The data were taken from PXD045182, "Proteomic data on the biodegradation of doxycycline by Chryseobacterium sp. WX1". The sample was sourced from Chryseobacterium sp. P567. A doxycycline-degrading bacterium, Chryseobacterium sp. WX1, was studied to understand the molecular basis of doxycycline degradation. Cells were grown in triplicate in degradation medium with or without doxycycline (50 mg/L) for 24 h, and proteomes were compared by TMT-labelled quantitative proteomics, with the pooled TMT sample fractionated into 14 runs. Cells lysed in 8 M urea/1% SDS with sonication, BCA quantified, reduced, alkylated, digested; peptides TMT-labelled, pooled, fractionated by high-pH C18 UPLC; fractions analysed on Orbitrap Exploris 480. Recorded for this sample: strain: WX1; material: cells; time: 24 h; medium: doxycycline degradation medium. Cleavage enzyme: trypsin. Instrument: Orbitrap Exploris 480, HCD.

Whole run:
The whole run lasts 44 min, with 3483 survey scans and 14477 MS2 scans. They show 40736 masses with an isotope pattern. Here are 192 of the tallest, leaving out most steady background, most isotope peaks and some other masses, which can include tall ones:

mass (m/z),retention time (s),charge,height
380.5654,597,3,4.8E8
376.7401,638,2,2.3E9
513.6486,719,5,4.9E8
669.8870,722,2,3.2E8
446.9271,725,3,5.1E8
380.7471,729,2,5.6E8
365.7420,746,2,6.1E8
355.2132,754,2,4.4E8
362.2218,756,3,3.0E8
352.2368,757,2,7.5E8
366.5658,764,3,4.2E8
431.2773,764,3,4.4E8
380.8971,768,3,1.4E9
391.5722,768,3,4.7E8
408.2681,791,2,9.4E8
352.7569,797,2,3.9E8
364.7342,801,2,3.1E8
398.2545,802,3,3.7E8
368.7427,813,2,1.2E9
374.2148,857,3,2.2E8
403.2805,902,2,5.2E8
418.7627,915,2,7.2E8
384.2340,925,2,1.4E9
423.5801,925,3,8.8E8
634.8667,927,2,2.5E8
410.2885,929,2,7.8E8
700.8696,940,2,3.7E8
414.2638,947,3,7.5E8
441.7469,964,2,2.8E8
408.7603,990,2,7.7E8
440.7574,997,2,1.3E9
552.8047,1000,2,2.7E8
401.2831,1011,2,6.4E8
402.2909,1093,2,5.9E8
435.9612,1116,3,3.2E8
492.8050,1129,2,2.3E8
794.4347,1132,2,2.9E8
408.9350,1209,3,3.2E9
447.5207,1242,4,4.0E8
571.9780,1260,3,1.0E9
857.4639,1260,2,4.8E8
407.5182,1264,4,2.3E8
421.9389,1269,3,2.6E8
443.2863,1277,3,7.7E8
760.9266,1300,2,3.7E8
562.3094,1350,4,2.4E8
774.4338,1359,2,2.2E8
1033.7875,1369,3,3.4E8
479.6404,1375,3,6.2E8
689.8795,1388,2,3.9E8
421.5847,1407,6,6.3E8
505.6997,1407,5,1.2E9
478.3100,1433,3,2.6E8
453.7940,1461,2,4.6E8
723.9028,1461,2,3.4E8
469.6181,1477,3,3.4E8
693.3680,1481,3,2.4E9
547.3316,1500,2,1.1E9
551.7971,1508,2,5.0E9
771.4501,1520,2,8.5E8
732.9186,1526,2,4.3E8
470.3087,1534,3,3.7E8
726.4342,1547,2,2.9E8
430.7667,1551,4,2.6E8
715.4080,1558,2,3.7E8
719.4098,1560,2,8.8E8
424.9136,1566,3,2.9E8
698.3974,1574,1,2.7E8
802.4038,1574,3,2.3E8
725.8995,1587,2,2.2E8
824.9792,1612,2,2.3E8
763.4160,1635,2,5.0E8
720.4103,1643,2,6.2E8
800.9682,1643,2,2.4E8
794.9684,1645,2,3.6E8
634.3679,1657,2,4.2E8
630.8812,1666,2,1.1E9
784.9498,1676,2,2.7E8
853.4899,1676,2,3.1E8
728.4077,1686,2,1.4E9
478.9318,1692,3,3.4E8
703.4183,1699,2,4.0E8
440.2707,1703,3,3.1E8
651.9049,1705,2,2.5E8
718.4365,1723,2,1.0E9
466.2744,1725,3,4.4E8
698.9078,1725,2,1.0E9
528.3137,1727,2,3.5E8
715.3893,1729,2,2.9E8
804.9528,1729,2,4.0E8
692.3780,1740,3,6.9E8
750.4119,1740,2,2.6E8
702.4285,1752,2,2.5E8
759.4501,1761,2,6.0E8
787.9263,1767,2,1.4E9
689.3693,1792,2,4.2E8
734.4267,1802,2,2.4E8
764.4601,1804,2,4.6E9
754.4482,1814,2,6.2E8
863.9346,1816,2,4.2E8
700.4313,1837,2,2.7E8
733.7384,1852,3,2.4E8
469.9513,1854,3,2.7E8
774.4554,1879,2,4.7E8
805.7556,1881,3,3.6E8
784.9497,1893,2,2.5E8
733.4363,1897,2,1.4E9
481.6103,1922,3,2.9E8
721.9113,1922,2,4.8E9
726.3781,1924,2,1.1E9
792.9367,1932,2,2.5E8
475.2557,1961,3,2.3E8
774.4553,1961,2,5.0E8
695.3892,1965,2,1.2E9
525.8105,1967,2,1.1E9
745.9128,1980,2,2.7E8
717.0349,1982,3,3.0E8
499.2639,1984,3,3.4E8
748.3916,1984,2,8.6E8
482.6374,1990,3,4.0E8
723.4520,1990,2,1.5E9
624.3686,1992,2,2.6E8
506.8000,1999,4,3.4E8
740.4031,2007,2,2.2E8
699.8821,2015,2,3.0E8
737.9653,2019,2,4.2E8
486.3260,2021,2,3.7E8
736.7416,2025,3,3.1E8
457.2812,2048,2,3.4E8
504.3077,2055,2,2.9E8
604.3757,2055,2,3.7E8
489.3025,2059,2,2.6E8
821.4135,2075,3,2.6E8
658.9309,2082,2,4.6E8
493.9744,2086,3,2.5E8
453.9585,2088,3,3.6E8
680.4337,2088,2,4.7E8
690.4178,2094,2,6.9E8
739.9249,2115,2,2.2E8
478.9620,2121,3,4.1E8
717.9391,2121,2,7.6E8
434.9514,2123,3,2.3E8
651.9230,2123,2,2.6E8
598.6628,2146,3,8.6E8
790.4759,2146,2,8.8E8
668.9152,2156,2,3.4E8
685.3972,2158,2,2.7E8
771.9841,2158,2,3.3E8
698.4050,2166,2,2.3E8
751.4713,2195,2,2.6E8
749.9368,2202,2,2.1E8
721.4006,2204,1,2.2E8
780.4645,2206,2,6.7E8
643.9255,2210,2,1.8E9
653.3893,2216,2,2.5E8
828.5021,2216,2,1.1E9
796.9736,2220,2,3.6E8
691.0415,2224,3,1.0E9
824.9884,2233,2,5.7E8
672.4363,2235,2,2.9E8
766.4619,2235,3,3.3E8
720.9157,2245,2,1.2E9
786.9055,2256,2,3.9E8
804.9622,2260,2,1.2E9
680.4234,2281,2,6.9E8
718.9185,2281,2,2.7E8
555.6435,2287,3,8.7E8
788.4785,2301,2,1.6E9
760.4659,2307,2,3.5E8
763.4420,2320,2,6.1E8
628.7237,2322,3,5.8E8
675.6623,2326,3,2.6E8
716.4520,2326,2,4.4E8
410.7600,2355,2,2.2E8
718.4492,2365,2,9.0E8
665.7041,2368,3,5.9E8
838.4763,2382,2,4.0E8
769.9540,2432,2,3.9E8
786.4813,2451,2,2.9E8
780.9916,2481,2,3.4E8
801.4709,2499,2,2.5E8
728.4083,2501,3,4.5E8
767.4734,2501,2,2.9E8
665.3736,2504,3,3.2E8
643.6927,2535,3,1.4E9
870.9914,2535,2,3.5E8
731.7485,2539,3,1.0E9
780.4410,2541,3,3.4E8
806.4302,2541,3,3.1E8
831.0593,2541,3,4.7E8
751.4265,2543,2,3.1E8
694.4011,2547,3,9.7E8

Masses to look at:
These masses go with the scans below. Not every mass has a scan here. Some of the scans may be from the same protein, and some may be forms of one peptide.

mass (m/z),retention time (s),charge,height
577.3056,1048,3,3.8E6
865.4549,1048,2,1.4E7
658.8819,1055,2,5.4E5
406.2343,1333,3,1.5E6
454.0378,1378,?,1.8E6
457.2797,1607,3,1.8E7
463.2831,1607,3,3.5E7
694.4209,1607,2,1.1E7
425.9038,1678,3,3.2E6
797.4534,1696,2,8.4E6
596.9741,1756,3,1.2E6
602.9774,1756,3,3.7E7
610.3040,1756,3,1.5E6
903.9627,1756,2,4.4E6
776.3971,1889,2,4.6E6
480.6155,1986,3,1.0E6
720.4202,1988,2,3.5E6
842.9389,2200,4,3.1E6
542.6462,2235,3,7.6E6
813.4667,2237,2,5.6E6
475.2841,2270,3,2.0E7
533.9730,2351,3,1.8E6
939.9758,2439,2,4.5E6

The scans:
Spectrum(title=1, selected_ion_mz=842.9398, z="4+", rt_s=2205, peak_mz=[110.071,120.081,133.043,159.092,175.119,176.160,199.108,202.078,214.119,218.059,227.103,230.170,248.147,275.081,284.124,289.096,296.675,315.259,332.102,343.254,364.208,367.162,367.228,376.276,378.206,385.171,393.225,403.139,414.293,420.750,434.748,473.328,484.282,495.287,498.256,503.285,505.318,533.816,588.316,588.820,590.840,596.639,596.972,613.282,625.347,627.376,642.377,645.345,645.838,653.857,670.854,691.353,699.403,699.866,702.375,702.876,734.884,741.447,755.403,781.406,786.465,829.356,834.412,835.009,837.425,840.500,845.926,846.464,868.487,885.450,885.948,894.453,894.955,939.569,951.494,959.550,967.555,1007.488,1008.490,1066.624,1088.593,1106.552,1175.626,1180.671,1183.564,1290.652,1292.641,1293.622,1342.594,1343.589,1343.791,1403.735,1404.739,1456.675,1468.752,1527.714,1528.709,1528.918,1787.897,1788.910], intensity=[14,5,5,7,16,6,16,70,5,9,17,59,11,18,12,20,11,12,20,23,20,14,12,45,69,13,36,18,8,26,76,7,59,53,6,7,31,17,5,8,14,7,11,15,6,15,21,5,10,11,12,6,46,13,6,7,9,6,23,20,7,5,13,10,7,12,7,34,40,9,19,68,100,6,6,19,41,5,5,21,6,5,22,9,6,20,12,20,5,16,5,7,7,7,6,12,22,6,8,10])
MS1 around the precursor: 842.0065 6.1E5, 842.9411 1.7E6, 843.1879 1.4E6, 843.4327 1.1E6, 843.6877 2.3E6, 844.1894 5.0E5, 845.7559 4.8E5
Sequence: [+229.1629]-HQPYIVVNC[+57.0215]GAIPEGTIDSELFGHEK[+229.1629] [secure]
Source protein: Sigma-54-dependent Fis family transcriptional regulator (EU348_13635, A0A411DP93, Chryseobacterium indologenes)
Fragment annotation: 894.955 = y14^2 13C | 434.748 = b5^2 | 378.206 = b4^2 | 894.453 = y14^2 | 484.282 = b6^2 | 230.170 = tag ion | 495.287 = b2 | 699.403 = y4 | 376.276 = y1 | 967.555 = b6 | 868.487 = b5 | 846.464 = y5 | 505.318 = y2 | 755.403 = b4 | 1175.626 = y8 | 642.377 = y3 | 1066.624 = b7 | 781.406 = y12^2 | 1290.652 = y9 | 332.102 = int NC[+57.0215]G | 289.096 = int C[+57.0215]GA | 959.550 = y6 | 885.948 = y14-NH3^2 | 403.139 = int NC[+57.0215]GA | 275.081 = int NC[+57.0215] | 227.103 = int PE | 533.816 = b7^2 | 199.108 = int PE-CO | 613.282 = int PEGTID | 110.071 = Imm-H | 590.840 = b8^2 | 385.171 = int PEGT | 670.854 = b9^2 | 367.228 = b1 | 284.124 = int PEG | 296.675 = b3^2 | 248.147 = b2^2 | 596.972 = y14^3 13C | 1788.910 = y14 13C | 885.450 = y14-H2O^2 | 218.059 = int C[+57.0215]G | 1180.671 = b8 | 734.884 = b11^2 | 1787.897 = y14 | 1404.739 = y10 13C | 845.926 = y13^2 | 1403.735 = y10 | 702.876 = y10^2 13C | 596.639 = y14^3 | 1088.593 = y7 | 498.256 = int PEGTI | 702.375 = y10^2 | 1468.752 = b11 | 625.347 = y3-NH3 | 214.119 = int VN | 588.316 = y8^2 | 133.043 = Imm-C(cam) | 120.081 = Imm-F

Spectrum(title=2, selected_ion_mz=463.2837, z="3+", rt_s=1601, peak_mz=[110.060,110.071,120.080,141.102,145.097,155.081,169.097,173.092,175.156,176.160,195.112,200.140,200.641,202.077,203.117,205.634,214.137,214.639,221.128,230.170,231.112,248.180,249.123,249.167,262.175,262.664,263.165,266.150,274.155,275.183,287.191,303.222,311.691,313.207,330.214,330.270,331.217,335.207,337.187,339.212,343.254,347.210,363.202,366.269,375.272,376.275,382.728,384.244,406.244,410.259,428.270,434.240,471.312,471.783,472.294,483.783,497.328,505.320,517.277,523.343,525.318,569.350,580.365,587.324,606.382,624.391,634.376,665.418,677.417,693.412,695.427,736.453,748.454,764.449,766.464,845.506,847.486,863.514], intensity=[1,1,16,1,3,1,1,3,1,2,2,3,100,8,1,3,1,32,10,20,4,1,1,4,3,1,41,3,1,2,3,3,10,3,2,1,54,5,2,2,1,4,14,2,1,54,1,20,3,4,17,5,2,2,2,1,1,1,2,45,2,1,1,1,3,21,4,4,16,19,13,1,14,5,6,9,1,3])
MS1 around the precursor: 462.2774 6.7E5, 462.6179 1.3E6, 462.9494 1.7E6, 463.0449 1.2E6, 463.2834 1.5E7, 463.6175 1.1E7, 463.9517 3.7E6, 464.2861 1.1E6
Sequence: [+229.1629]-TPPPAATFK[+229.1629] [secure]
Source protein: Outer membrane protein assembly factor BamD (bamD, A0A411DPC5, Chryseobacterium indologenes)
Fragment annotation: 331.217 = b1 | 376.275 = y1 | 523.343 = y2 | 624.391 = y3 | 230.170 = tag ion | 693.412 = b5 | 428.270 = b2 | 120.080 = Imm-F | 677.417 = y4-H2O | 363.202 = int PPPA | 748.454 = y5-H2O | 695.427 = y4 | 221.128 = int TF-CO | 845.506 = y6-H2O | 766.464 = y5 | 764.449 = b6 | 434.240 = int PPPAA | 410.259 = b2-H2O | 665.418 = a5 | 231.112 = int TF-H2O | 173.092 = int AT | 303.222 = a1 | 145.097 = int AT-CO | 262.175 = y2^2 | 863.514 = y6 | 266.150 = int PPA | 606.382 = y3-H2O | 339.212 = y4-H2O^2 | 471.783 = y7-H2O^2 | 195.112 = int PP | 525.318 = b3 | 337.187 = int PPAA | 847.486 = b7-H2O | 155.081 = int AT-H2O | 249.123 = int TF | 736.453 = a6 | 169.097 = int PA | 497.328 = a3 | 141.102 = int PA-CO

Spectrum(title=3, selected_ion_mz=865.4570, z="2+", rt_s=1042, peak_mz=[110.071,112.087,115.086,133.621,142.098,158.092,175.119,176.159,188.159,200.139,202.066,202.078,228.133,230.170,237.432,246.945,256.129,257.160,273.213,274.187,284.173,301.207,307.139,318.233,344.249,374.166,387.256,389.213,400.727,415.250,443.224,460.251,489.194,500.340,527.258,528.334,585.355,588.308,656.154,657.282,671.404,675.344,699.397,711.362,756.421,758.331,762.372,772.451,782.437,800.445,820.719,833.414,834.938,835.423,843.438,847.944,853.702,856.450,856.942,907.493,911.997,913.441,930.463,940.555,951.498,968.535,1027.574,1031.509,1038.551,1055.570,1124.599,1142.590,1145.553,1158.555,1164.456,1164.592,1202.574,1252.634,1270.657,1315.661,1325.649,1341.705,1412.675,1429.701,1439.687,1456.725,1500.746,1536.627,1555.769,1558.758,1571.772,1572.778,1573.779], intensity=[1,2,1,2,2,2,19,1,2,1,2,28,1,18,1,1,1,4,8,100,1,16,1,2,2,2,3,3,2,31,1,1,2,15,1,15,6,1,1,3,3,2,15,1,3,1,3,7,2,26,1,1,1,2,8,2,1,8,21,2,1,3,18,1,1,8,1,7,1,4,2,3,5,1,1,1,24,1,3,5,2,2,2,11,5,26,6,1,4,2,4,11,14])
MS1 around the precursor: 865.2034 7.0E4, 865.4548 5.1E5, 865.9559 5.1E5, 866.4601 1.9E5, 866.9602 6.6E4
Sequence: [+229.1629]-ANIGNTPASSQADVR [secure]
Source protein: RagB/SusD family nutrient uptake outer membrane protein (EU348_03055, A0A411DIM2, Chryseobacterium indologenes)
Fragment annotation: 274.187 = y2 | 415.250 = b2 | 1456.725 = b13 | 800.445 = b6 | 1202.574 = y12 | 856.942 = precursor-NH3^2 | 175.119 = y1 | 930.463 = y9 | 230.170 = tag ion | 301.207 = b1 | 699.397 = b5 | 528.334 = b3 | 500.340 = a3 | 1429.701 = y14 | 856.450 = precursor-H2O^2 | 273.213 = a1 | 968.535 = b8 | 772.451 = a6 | 1031.509 = y10 | 585.355 = b4 | 1145.553 = y11 | 1315.661 = y13 | 1439.687 = b13-NH3 | 1055.570 = b9 | 257.160 = y2-NH3 | 389.213 = y3 | 671.404 = a5 | 762.372 = y7 | 1142.590 = b10 | 913.441 = y9-NH3 | 1270.657 = b11 | 387.256 = a2 | 1412.675 = y14-NH3 | 158.092 = y1-NH3 | 782.437 = b6-H2O | 675.344 = y6 | 112.087 = Imm-R-NH3 | 1124.599 = b10-H2O | 1341.705 = b12 | 374.166 = int ASSQ | 228.133 = int NI | 833.414 = y8 | 588.308 = y5 | 460.251 = y4 | 256.129 = int PAS | 443.224 = y4-NH3 | 1027.574 = a9 | 200.139 = int NI-CO

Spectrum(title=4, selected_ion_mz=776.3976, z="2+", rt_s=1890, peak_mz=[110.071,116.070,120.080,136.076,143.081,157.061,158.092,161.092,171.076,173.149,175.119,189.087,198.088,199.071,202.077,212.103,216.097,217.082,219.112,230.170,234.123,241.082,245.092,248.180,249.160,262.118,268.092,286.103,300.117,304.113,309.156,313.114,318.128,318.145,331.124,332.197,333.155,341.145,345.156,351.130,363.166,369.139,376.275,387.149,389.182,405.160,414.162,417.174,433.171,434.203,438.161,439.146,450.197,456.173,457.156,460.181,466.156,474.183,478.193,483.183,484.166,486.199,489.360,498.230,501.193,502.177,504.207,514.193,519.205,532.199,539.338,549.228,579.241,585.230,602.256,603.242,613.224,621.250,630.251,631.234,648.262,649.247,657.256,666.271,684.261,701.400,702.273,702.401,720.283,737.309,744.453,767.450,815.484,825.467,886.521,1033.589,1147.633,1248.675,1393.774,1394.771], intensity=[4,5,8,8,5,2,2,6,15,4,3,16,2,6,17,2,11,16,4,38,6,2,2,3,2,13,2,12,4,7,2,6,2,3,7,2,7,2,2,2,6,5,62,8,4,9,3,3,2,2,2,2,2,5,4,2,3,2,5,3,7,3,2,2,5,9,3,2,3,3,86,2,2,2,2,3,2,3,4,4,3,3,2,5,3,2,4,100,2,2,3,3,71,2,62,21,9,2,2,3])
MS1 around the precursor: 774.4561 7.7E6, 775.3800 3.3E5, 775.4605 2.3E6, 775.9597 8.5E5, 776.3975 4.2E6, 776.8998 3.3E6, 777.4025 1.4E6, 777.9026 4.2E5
Sequence: STDTNFALYYK[+229.1629] [secure]
Source protein: TonB-dependent receptor (EU348_08880, A0A411DLW0, Chryseobacterium indologenes)
Fragment annotation: 702.401 = y3 | 539.338 = y2 | 815.484 = y4 | 886.521 = y5 | 376.275 = y1 | 230.170 = tag ion | 1033.589 = y6 | 217.082 = int TD | 189.087 = b2 | 171.076 = b2-H2O | 262.118 = int NF | 286.103 = b3-H2O | 216.097 = int TN | 502.177 = b5-NH3 | 1147.633 = y7 | 405.160 = b4 | 136.076 = Imm-Y | 387.149 = b4-H2O | 120.080 = Imm-F | 333.155 = int NFA | 304.113 = b3 | 331.124 = int DTN | 363.166 = int TNF | 161.092 = a2 | 234.123 = int NF-CO | 199.071 = int TD-H2O | 313.114 = int DTN-H2O | 501.193 = b5-H2O | 666.271 = b6 | 478.193 = int DTNF | 300.117 = int TDT-H2O | 219.112 = int FA | 648.262 = b6-H2O | 649.247 = b6-NH3 | 519.205 = b5 | 737.309 = b7 | 720.283 = b7-NH3 | 318.128 = int TDT | 434.203 = int TNFA | 332.197 = int FAL | 198.088 = int TN-H2O | 1248.675 = y8 | 345.156 = int TNF-H2O

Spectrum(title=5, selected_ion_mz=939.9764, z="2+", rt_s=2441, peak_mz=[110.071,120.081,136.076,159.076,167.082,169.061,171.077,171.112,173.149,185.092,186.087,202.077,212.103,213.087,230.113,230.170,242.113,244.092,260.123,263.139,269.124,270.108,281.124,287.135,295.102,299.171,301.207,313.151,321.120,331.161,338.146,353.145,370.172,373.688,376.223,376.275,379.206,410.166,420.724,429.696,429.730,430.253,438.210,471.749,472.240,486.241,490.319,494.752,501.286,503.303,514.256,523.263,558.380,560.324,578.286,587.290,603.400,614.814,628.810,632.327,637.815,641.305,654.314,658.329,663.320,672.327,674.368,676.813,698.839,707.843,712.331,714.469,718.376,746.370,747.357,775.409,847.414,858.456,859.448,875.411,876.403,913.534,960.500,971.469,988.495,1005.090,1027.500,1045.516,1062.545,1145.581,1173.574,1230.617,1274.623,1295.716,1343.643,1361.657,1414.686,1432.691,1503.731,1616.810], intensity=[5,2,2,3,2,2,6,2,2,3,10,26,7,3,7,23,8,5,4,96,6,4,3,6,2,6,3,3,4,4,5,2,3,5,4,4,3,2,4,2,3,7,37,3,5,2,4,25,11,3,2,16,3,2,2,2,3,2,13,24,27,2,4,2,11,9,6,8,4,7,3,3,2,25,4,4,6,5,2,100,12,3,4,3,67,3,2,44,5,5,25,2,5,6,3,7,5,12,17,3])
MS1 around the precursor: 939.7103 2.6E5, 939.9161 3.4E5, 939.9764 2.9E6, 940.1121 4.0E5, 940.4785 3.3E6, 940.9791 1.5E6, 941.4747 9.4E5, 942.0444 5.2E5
Sequence: [+229.1629]-AEAMNELGQTSAAIPF [secure]
Source protein: RagB/SusD family nutrient uptake outer membrane protein (EU348_03055, A0A411DIM2, Chryseobacterium indologenes)
Fragment annotation: 875.411 = b6 | 263.139 = y2 | 988.495 = b7 | 1045.516 = b8 | 746.370 = b5 | 1173.574 = b9 | 632.327 = b4 | 230.170 = tag ion | 1503.731 = b13 | 1432.691 = b12 | 501.286 = b3 | 186.087 = int GQ | 242.113 = int TSA-H2O | 230.113 = int QT | 1361.657 = b11 | 430.253 = b2 | 212.103 = int QT-H2O | 847.414 = a6 | 269.124 = int GQT-H2O | 299.171 = int LGQ | 287.135 = int GQT | 1274.623 = b10 | 1145.581 = a9 | 244.092 = int NE | 1414.686 = b12-H2O | 960.500 = a7 | 376.223 = y3 | 260.123 = int TSA | 331.161 = int TSAA | 159.076 = int SA | 1616.810 = b14 | 1343.643 = b11-H2O | 971.469 = b7-NH3 | 301.207 = b1 | 1027.500 = b8-H2O | 718.376 = a5 | 171.112 = int LG | 120.081 = Imm-F

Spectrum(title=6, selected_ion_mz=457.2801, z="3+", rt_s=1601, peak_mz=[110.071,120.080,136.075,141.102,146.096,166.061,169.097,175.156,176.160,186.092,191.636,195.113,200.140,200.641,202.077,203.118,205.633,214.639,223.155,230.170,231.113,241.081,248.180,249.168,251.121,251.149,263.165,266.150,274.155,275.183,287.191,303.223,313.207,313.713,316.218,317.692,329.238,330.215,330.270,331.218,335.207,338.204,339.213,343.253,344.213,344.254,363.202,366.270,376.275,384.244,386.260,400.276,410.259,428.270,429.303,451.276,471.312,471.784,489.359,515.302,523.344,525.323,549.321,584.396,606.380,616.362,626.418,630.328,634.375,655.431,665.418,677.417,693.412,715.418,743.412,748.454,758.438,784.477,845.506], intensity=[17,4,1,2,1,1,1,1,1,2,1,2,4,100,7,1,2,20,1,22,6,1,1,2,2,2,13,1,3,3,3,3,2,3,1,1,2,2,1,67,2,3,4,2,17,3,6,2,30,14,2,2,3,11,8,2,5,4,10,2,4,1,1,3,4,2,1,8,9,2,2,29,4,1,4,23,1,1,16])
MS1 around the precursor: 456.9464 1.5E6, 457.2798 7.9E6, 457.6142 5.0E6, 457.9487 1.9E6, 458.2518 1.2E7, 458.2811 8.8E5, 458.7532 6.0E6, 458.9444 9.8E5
Compared with scan 2, this peptide measures about 18.01 Da lighter. Recurring here: that scan's b1, b2, b3, b5, y1 and y2. Moved by the same mass: that scan's y3 to 606.380, y4 to 677.417, y5 to 748.454, y6 to 845.506.
Sequence: [+229.1629]-TPPPAAT[-18.0106]FK[+229.1629] [probable]
Source protein: Outer membrane protein assembly factor BamD (bamD, A0A411DPC5, Chryseobacterium indologenes)
Fragment annotation: 331.218 = b1 | 376.275 = y1 | 677.417 = y4 | 748.454 = y5 | 230.170 = tag ion | 845.506 = y6 | 428.270 = b2 | 363.202 = int PPPA | 339.213 = y4^2 | 120.080 = Imm-F | 693.412 = b5 | 523.344 = y2 | 471.784 = y7^2 | 606.380 = y3 | 303.223 = a1 | 410.259 = b2-H2O | 451.276 = precursor-H2O^3 | 665.418 = a5 | 400.276 = a2 | 266.150 = int PPA | 525.323 = b3

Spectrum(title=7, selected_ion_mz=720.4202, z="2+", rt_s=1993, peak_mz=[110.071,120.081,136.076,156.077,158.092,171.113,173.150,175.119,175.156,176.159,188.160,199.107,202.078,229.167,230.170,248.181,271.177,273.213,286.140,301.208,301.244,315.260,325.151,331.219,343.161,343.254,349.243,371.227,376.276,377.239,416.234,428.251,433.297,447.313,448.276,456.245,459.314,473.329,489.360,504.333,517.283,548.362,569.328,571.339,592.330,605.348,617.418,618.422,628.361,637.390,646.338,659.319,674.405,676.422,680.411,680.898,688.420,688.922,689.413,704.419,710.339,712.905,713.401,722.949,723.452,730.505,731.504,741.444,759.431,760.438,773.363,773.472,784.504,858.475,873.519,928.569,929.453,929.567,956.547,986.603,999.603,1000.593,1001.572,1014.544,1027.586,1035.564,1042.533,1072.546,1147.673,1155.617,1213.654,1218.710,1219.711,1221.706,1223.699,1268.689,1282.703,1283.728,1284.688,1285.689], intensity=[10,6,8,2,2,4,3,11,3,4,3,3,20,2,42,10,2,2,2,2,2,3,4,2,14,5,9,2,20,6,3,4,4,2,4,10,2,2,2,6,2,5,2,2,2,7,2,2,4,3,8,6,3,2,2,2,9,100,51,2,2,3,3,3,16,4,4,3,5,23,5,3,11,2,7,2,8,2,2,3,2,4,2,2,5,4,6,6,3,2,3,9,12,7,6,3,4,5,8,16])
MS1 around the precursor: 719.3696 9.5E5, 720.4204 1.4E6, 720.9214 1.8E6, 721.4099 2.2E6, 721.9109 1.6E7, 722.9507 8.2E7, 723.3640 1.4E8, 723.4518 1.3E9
Sequence: [+229.1629]-FAM[+15.9949]DIIQK[+229.1629] [probable]
Source protein: Bacteroides conjugative transposon TraN protein (SAMN05421785_11284, A0A1N7QJ00, Chryseobacterium gambrini)
Fragment annotation: 230.170 = tag ion | 376.276 = y1 | 688.420 = precursor-CH4SO^2 | 349.243 = a1 | 646.338 = b4-CH4SO | 504.333 = y2 | 120.081 = Imm-F | 377.239 = b1 | 448.276 = b2 | 730.505 = y4 | 710.339 = b4 | 617.418 = y3 | 928.569 = y6-CH4SO | 999.603 = y7-CH4SO

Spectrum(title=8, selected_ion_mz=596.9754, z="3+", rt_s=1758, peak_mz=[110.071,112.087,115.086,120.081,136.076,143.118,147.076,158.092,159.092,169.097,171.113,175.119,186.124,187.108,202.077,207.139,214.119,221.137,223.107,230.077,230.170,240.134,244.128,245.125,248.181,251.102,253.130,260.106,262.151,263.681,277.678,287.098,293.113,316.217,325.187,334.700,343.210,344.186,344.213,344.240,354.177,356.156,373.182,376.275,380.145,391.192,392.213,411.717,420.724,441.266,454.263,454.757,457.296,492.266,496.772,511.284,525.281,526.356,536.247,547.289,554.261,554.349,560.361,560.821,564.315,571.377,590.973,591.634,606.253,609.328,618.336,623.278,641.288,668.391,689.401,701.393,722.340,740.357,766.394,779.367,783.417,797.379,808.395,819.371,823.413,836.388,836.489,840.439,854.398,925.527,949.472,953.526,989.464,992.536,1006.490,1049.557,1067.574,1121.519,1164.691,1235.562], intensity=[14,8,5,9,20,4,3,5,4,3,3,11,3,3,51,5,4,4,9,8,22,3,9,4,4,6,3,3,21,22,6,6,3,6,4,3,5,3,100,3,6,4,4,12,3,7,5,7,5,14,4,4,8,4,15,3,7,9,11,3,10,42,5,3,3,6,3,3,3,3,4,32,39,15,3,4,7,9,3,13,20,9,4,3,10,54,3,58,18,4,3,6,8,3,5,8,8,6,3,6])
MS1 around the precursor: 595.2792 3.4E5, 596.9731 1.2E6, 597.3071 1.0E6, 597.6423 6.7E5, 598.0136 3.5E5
Sequence: no confident match

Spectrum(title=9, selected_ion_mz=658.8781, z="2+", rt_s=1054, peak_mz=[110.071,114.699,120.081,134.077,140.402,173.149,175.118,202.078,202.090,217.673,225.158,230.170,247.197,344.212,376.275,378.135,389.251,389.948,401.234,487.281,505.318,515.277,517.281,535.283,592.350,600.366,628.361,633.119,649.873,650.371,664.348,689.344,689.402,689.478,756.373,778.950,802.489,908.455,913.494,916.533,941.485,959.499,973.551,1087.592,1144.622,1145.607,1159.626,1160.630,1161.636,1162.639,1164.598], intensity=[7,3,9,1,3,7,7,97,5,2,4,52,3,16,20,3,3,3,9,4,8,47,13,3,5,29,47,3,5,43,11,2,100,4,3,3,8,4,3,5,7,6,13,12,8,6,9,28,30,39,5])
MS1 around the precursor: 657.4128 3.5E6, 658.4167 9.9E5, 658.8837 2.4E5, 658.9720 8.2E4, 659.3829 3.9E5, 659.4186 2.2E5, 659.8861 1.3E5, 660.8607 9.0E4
Sequence: [+229.1629]-NGNIPSEK[+229.1629] [probable]
Source protein: SDR family oxidoreductase (EU348_02605, A0A411DIK6, Chryseobacterium indologenes)
Fragment annotation: 689.402 = y4 | 230.170 = tag ion | 515.277 = b3 | 628.361 = b4 | 650.371 = precursor-NH3^2 | 600.366 = a4 | 376.275 = y1 | 344.212 = b1 | 973.551 = y7 | 401.234 = b2 | 505.318 = y2 | 802.489 = y5 | 941.485 = b7 | 592.350 = y3 | 649.873 = precursor-H2O^2 | 916.533 = y6 | 487.281 = y7^2 | 913.494 = a7

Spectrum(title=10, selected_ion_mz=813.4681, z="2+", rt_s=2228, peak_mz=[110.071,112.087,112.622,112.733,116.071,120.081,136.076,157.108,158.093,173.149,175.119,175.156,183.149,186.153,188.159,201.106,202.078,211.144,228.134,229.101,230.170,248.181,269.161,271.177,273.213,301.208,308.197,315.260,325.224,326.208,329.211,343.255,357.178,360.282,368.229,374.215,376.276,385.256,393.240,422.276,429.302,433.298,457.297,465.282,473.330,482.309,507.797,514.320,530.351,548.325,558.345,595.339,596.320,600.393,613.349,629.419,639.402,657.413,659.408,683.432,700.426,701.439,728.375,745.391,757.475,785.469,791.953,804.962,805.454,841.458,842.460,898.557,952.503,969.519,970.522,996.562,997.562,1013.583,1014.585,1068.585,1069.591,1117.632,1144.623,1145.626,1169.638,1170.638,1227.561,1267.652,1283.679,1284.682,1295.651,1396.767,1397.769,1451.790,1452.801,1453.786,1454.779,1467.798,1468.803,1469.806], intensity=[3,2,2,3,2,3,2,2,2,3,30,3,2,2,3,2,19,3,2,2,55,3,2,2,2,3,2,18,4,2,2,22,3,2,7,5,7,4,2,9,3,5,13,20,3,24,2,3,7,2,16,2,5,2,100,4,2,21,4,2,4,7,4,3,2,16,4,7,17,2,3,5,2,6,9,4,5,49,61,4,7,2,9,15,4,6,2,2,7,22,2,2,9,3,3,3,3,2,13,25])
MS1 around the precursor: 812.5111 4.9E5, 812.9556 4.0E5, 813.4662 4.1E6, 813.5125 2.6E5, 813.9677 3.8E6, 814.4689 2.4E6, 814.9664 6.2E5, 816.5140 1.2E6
Sequence: [+229.1629]-LNTVQIDMPPLR [secure]
Source protein: Sigma-54-dependent Fis family transcriptional regulator (EU348_13635, A0A411DP93, Chryseobacterium indologenes)
Fragment annotation: 613.349 = y5 | 1014.585 = b7 13C | 230.170 = tag ion | 1013.583 = b7 | 175.119 = y1 | 482.309 = y4 | 343.255 = b1 | 657.413 = b4 | 465.282 = y4-NH3 | 315.260 = a1 | 785.469 = b5 | 558.345 = b3 | 457.297 = b2 | 1144.623 = b8 | 530.351 = a3 | 1283.679 = y11 | 368.229 = y3-NH3 | 1170.638 = y10 13C | 969.519 = y8 | 898.557 = b6 | 596.320 = y5-NH3 | 997.562 = b7-NH3 13C | 996.562 = b7-NH3 | 629.419 = a4 | 1068.585 = y9 | 728.375 = y6 | 1169.638 = y10 | 385.256 = y3 | 429.302 = a2 | 357.178 = int QID | 211.144 = int PL | 757.475 = a5 | 158.093 = y1-NH3 | 639.402 = b4-H2O | 183.149 = int PL-CO | 841.458 = y7 | 308.197 = int PPL | 201.106 = int MP-CO | 112.087 = Imm-R-NH3 | 228.134 = int VQ | 157.108 = y1-H2O | 229.101 = int MP | 271.177 = y2-NH3

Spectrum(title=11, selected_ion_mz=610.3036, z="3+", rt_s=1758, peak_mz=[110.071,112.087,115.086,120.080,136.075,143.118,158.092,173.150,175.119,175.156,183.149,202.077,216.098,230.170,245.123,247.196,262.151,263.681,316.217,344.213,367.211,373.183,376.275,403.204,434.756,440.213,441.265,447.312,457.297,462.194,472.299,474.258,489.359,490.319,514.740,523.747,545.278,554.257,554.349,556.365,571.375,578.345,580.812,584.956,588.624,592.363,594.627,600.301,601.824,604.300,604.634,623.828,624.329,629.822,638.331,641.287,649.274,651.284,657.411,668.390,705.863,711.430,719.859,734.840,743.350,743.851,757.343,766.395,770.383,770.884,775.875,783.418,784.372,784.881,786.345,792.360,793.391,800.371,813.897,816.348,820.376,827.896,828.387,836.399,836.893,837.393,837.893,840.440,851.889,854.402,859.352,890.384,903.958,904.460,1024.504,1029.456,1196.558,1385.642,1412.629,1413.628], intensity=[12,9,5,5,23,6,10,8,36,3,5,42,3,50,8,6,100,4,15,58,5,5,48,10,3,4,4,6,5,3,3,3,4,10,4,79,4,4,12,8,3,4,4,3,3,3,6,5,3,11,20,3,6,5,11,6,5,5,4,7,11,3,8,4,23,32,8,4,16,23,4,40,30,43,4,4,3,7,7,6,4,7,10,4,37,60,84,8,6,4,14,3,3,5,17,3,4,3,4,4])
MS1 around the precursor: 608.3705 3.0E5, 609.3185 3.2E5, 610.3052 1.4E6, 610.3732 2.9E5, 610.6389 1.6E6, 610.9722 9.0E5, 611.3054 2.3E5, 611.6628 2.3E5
Sequence: not identified

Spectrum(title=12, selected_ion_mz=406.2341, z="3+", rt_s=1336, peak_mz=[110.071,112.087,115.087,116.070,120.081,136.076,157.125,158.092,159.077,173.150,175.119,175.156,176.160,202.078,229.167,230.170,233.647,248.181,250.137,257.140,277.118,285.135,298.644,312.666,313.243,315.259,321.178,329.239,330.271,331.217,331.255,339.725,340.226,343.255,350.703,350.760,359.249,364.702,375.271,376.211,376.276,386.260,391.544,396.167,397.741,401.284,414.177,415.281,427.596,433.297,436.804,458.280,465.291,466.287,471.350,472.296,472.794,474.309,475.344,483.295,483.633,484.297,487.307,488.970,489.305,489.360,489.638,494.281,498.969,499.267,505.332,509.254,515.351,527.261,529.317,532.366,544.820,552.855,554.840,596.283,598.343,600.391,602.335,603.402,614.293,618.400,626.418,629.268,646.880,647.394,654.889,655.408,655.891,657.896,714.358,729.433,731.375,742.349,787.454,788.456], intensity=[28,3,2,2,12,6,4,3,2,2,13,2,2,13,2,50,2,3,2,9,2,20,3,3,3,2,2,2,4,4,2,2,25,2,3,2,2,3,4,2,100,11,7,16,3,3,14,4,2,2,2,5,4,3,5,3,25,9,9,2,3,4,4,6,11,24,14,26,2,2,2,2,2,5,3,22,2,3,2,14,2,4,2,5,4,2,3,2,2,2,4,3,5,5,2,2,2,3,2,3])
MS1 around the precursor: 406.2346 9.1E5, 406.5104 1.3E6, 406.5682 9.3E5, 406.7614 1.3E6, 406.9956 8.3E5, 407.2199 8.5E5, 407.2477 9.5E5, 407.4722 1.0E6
Sequence: HFEISAGVK[+229.1629] [secure]
Source protein: TonB-dependent receptor (EU348_08880, A0A411DLW0, Chryseobacterium indologenes)
Fragment annotation: 376.276 = y1 | 230.170 = tag ion | 110.071 = Imm-H | 532.366 = y3 | 285.135 = b2 | 396.167 = b3-H2O | 596.283 = b5-H2O | 414.177 = b3 | 120.081 = Imm-F | 475.344 = y2 | 257.140 = a2 | 527.261 = b4 | 603.402 = y4 | 614.293 = b5 | 742.349 = b7 | 298.644 = b5-H2O^2 | 714.358 = a7 | 509.254 = b4-H2O | 359.249 = y1-NH3 | 499.267 = a4

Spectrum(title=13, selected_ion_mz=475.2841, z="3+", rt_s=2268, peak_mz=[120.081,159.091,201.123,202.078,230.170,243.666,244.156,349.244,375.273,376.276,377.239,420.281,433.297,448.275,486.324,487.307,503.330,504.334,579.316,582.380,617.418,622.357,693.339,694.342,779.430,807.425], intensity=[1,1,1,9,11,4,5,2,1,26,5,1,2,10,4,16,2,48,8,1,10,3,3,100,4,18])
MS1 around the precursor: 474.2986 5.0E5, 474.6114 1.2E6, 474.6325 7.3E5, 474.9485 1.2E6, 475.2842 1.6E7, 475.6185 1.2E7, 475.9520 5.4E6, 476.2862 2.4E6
Against scan 7, this peptide measures about 16.00 Da lighter. Shared peaks include that scan's b1, b2, y1, y2 and y3. Moved by the same mass: scan 7's b4 to 694.342.
Sequence: [+229.1629]-FAMDIIQK[+229.1629] [secure]
Source protein: Bacteroides conjugative transposon TraN protein (SAMN05421785_11284, A0A1N7QJ00, Chryseobacterium gambrini)
Fragment annotation: 694.342 = b4 | 504.334 = y2 | 376.276 = y1 | 807.425 = b5 | 487.307 = y2-NH3 | 230.170 = tag ion | 448.275 = b2 | 617.418 = y3 | 579.316 = b3 | 377.239 = b1 | 244.156 = y2-NH3^2 | 486.324 = y2-H2O | 779.430 = a5 | 349.244 = a1 | 420.281 = a2 | 120.081 = Imm-F

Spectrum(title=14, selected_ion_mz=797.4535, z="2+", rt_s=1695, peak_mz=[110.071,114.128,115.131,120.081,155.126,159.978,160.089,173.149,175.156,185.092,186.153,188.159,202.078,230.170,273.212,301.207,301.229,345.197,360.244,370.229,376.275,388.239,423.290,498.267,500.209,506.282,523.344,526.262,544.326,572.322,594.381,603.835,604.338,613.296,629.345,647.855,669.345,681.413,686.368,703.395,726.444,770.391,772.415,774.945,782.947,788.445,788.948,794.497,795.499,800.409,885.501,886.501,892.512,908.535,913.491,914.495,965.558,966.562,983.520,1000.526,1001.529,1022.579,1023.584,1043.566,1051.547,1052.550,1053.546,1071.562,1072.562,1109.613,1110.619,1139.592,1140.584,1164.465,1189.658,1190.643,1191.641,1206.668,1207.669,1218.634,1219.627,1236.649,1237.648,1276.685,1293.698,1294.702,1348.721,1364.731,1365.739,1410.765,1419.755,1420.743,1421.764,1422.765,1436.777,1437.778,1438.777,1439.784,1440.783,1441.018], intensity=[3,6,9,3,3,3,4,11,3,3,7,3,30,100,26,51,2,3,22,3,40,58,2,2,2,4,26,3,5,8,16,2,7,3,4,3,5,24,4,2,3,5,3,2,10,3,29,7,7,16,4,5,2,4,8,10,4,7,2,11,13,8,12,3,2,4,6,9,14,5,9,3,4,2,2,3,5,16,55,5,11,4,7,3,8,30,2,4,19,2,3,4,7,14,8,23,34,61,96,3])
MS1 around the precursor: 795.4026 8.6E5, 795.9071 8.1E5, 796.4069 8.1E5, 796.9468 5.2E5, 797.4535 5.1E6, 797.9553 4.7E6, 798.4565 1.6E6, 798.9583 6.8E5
Sequence: unassigned

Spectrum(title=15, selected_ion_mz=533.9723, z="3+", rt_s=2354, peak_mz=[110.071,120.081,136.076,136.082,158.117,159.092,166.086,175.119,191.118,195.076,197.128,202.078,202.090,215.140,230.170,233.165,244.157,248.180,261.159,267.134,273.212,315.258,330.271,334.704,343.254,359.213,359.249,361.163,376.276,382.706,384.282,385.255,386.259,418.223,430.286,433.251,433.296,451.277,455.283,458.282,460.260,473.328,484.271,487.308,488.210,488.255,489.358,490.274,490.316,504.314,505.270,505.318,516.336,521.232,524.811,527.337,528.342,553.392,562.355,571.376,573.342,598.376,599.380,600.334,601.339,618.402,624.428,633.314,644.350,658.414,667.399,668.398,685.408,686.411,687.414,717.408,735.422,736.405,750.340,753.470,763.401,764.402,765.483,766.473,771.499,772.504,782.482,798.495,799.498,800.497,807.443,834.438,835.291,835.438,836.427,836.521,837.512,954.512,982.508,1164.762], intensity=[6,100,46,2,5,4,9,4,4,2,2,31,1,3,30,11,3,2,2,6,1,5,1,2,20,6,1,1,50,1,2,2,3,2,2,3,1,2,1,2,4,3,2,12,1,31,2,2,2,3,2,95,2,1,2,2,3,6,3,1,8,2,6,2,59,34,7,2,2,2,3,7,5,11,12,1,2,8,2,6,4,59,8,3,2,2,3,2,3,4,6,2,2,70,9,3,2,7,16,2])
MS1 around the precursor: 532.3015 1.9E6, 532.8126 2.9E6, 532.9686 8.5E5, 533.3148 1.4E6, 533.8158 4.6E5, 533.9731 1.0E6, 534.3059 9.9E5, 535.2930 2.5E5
Sequence: [+229.1629]-EEIYAFIEK[+229.1629] [secure]
Source protein: RagB/SusD family nutrient uptake outer membrane protein (EU348_03055, A0A411DIM2, Chryseobacterium indologenes)
Fragment annotation: 120.081 = Imm-F | 505.318 = y2 | 835.438 = b5 | 764.402 = b4 | 601.339 = b3 | 376.276 = y1 | 136.076 = Imm-Y | 618.402 = y3 | 488.255 = b2 | 230.170 = tag ion | 982.508 = b6 | 487.308 = y2-H2O | 233.165 = int FI-CO | 573.342 = a3 | 736.405 = a4 | 954.512 = a6 | 359.213 = b1 | 807.443 = a5 | 460.260 = a2 | 244.157 = y2-H2O^2 | 261.159 = int FI | 359.249 = y1-NH3

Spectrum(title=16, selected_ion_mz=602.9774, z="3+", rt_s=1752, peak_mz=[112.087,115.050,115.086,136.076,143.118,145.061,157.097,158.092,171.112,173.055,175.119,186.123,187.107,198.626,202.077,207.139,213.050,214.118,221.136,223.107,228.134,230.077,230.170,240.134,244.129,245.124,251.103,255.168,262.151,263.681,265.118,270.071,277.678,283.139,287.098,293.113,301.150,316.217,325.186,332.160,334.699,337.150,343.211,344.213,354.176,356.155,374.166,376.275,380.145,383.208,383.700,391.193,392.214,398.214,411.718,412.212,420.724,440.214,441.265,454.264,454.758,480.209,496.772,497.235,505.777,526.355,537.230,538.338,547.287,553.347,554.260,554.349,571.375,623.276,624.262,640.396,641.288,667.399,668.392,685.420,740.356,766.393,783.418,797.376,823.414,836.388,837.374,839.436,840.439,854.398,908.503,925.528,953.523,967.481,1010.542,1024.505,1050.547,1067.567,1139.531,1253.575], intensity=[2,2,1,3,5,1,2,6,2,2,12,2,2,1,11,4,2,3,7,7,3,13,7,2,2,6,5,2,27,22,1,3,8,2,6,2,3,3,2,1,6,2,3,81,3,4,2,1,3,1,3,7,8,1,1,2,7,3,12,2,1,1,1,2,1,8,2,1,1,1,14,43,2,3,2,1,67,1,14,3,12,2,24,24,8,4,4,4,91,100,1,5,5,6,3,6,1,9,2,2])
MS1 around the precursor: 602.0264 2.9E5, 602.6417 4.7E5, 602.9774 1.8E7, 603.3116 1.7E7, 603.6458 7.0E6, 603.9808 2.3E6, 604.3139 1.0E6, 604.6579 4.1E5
Sequence: [+229.1629]-NPLNDGLGGVSYESR [secure]
Source protein: TonB-dependent receptor (EU348_08880, A0A411DLW0, Chryseobacterium indologenes)
Fragment annotation: 854.398 = y8 | 840.439 = b6 | 344.213 = b1 | 641.288 = y5 | 554.349 = b3 | 262.151 = y2 | 797.376 = y7 | 783.418 = b5 | 668.392 = b4 | 554.260 = y4 | 230.077 = int ND | 740.356 = y6 | 175.119 = y1 | 441.265 = b2 | 1067.567 = b9 | 823.414 = b6-NH3 | 526.355 = a3 | 223.107 = int SY-CO | 391.193 = y3 | 230.170 = tag ion | 287.098 = int NDG | 1024.505 = y10 | 245.124 = y2-NH3 | 967.481 = y9 | 158.092 = y1-NH3 | 953.523 = b7 | 251.103 = int SY | 143.118 = int GL-CO | 925.528 = a7 | 837.374 = y8-NH3 | 836.388 = y8-H2O | 1010.542 = b8 | 136.076 = Imm-Y | 316.217 = a1 | 301.150 = int GGVS | 214.118 = int GGV | 380.145 = int SYE | 623.276 = y5-H2O | 440.214 = int PLND | 228.134 = int LN | 1139.531 = y11 | 624.262 = y5-NH3 | 766.393 = b5-NH3 | 171.112 = int GL | 537.230 = y4-NH3 | 1253.575 = y12 | 112.087 = Imm-R-NH3 | 374.166 = y3-NH3 | 187.107 = int VS | 325.186 = int PLN | 293.113 = int YE | 173.055 = int DG | 157.097 = int GV | 244.129 = int GVS | 497.235 = int PLNDG | 115.050 = int GG | 640.396 = a4 | 1050.547 = b9-NH3 | 265.118 = int YE-CO | 145.061 = int DG-CO

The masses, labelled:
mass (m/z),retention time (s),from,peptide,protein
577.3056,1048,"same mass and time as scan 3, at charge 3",[+229.1629]-ANIGNTPASSQADVR,RagB/SusD family nutrient uptake outer membrane protein (A0A411DIM2)
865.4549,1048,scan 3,[+229.1629]-ANIGNTPASSQADVR,RagB/SusD family nutrient uptake outer membrane protein (A0A411DIM2)
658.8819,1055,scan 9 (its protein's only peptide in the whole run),[+229.1629]-NGNIPSEK[+229.1629],SDR family oxidoreductase (A0A411DIK6) (rests on one peptide)
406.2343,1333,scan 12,HFEISAGVK[+229.1629],TonB-dependent receptor (A0A411DLW0)
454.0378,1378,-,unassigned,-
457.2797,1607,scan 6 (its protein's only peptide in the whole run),[+229.1629]-TPPPAAT[-18.0106]FK[+229.1629],bamD (rests on one peptide)
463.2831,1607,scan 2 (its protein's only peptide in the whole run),[+229.1629]-TPPPAATFK[+229.1629],bamD (rests on one peptide)
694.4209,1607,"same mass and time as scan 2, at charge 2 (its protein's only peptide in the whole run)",[+229.1629]-TPPPAATFK[+229.1629],bamD (rests on one peptide)
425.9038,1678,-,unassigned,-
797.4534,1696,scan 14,unassigned,-
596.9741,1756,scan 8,unassigned,-
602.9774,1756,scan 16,[+229.1629]-NPLNDGLGGVSYESR,TonB-dependent receptor (A0A411DLW0)
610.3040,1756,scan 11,unassigned,-
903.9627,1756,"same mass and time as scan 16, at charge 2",[+229.1629]-NPLNDGLGGVSYESR,TonB-dependent receptor (A0A411DLW0)
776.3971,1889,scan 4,STDTNFALYYK[+229.1629],TonB-dependent receptor (A0A411DLW0)
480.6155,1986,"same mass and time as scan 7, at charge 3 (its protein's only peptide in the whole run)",[+229.1629]-FAM[+15.9949]DIIQK[+229.1629],Bacteroides conjugative transposon TraN protein (A0A1N7QJ00) (rests on one peptide)
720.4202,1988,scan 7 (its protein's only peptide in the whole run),[+229.1629]-FAM[+15.9949]DIIQK[+229.1629],Bacteroides conjugative transposon TraN protein (A0A1N7QJ00) (rests on one peptide)
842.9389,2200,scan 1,[+229.1629]-HQPYIVVNC[+57.0215]GAIPEGTIDSELFGHEK[+229.1629],Sigma-54-dependent Fis family transcriptional regulator (A0A411DP93)
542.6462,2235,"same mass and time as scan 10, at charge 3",[+229.1629]-LNTVQIDMPPLR,Sigma-54-dependent Fis family transcriptional regulator (A0A411DP93)
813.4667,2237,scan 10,[+229.1629]-LNTVQIDMPPLR,Sigma-54-dependent Fis family transcriptional regulator (A0A411DP93)
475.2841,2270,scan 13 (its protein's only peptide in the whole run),[+229.1629]-FAMDIIQK[+229.1629],Bacteroides conjugative transposon TraN protein (A0A1N7QJ00) (rests on one peptide)
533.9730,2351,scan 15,[+229.1629]-EEIYAFIEK[+229.1629],RagB/SusD family nutrient uptake outer membrane protein (A0A411DIM2)
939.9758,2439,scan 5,[+229.1629]-AEAMNELGQTSAAIPF,RagB/SusD family nutrient uptake outer membrane protein (A0A411DIM2)

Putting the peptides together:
- Scans 1 and 10: 2 peptides of Sigma-54-dependent Fis family transcriptional regulator (EU348_13635, A0A411DP93, Chryseobacterium indologenes). These scans cover residues 63-88 and 175-186 of its 429 residues.
- Scans 3, 5 and 15: 3 peptides of RagB/SusD family nutrient uptake outer membrane protein (EU348_03055, A0A411DIM2, Chryseobacterium indologenes). These scans cover residues 191-199, 379-394 and 402-416 of its 483 residues.
- Scans 4, 12 and 16: 3 peptides of TonB-dependent receptor (EU348_08880, A0A411DLW0, Chryseobacterium indologenes). These scans cover residues 279-293, 603-613 and 652-660 of its 701 residues.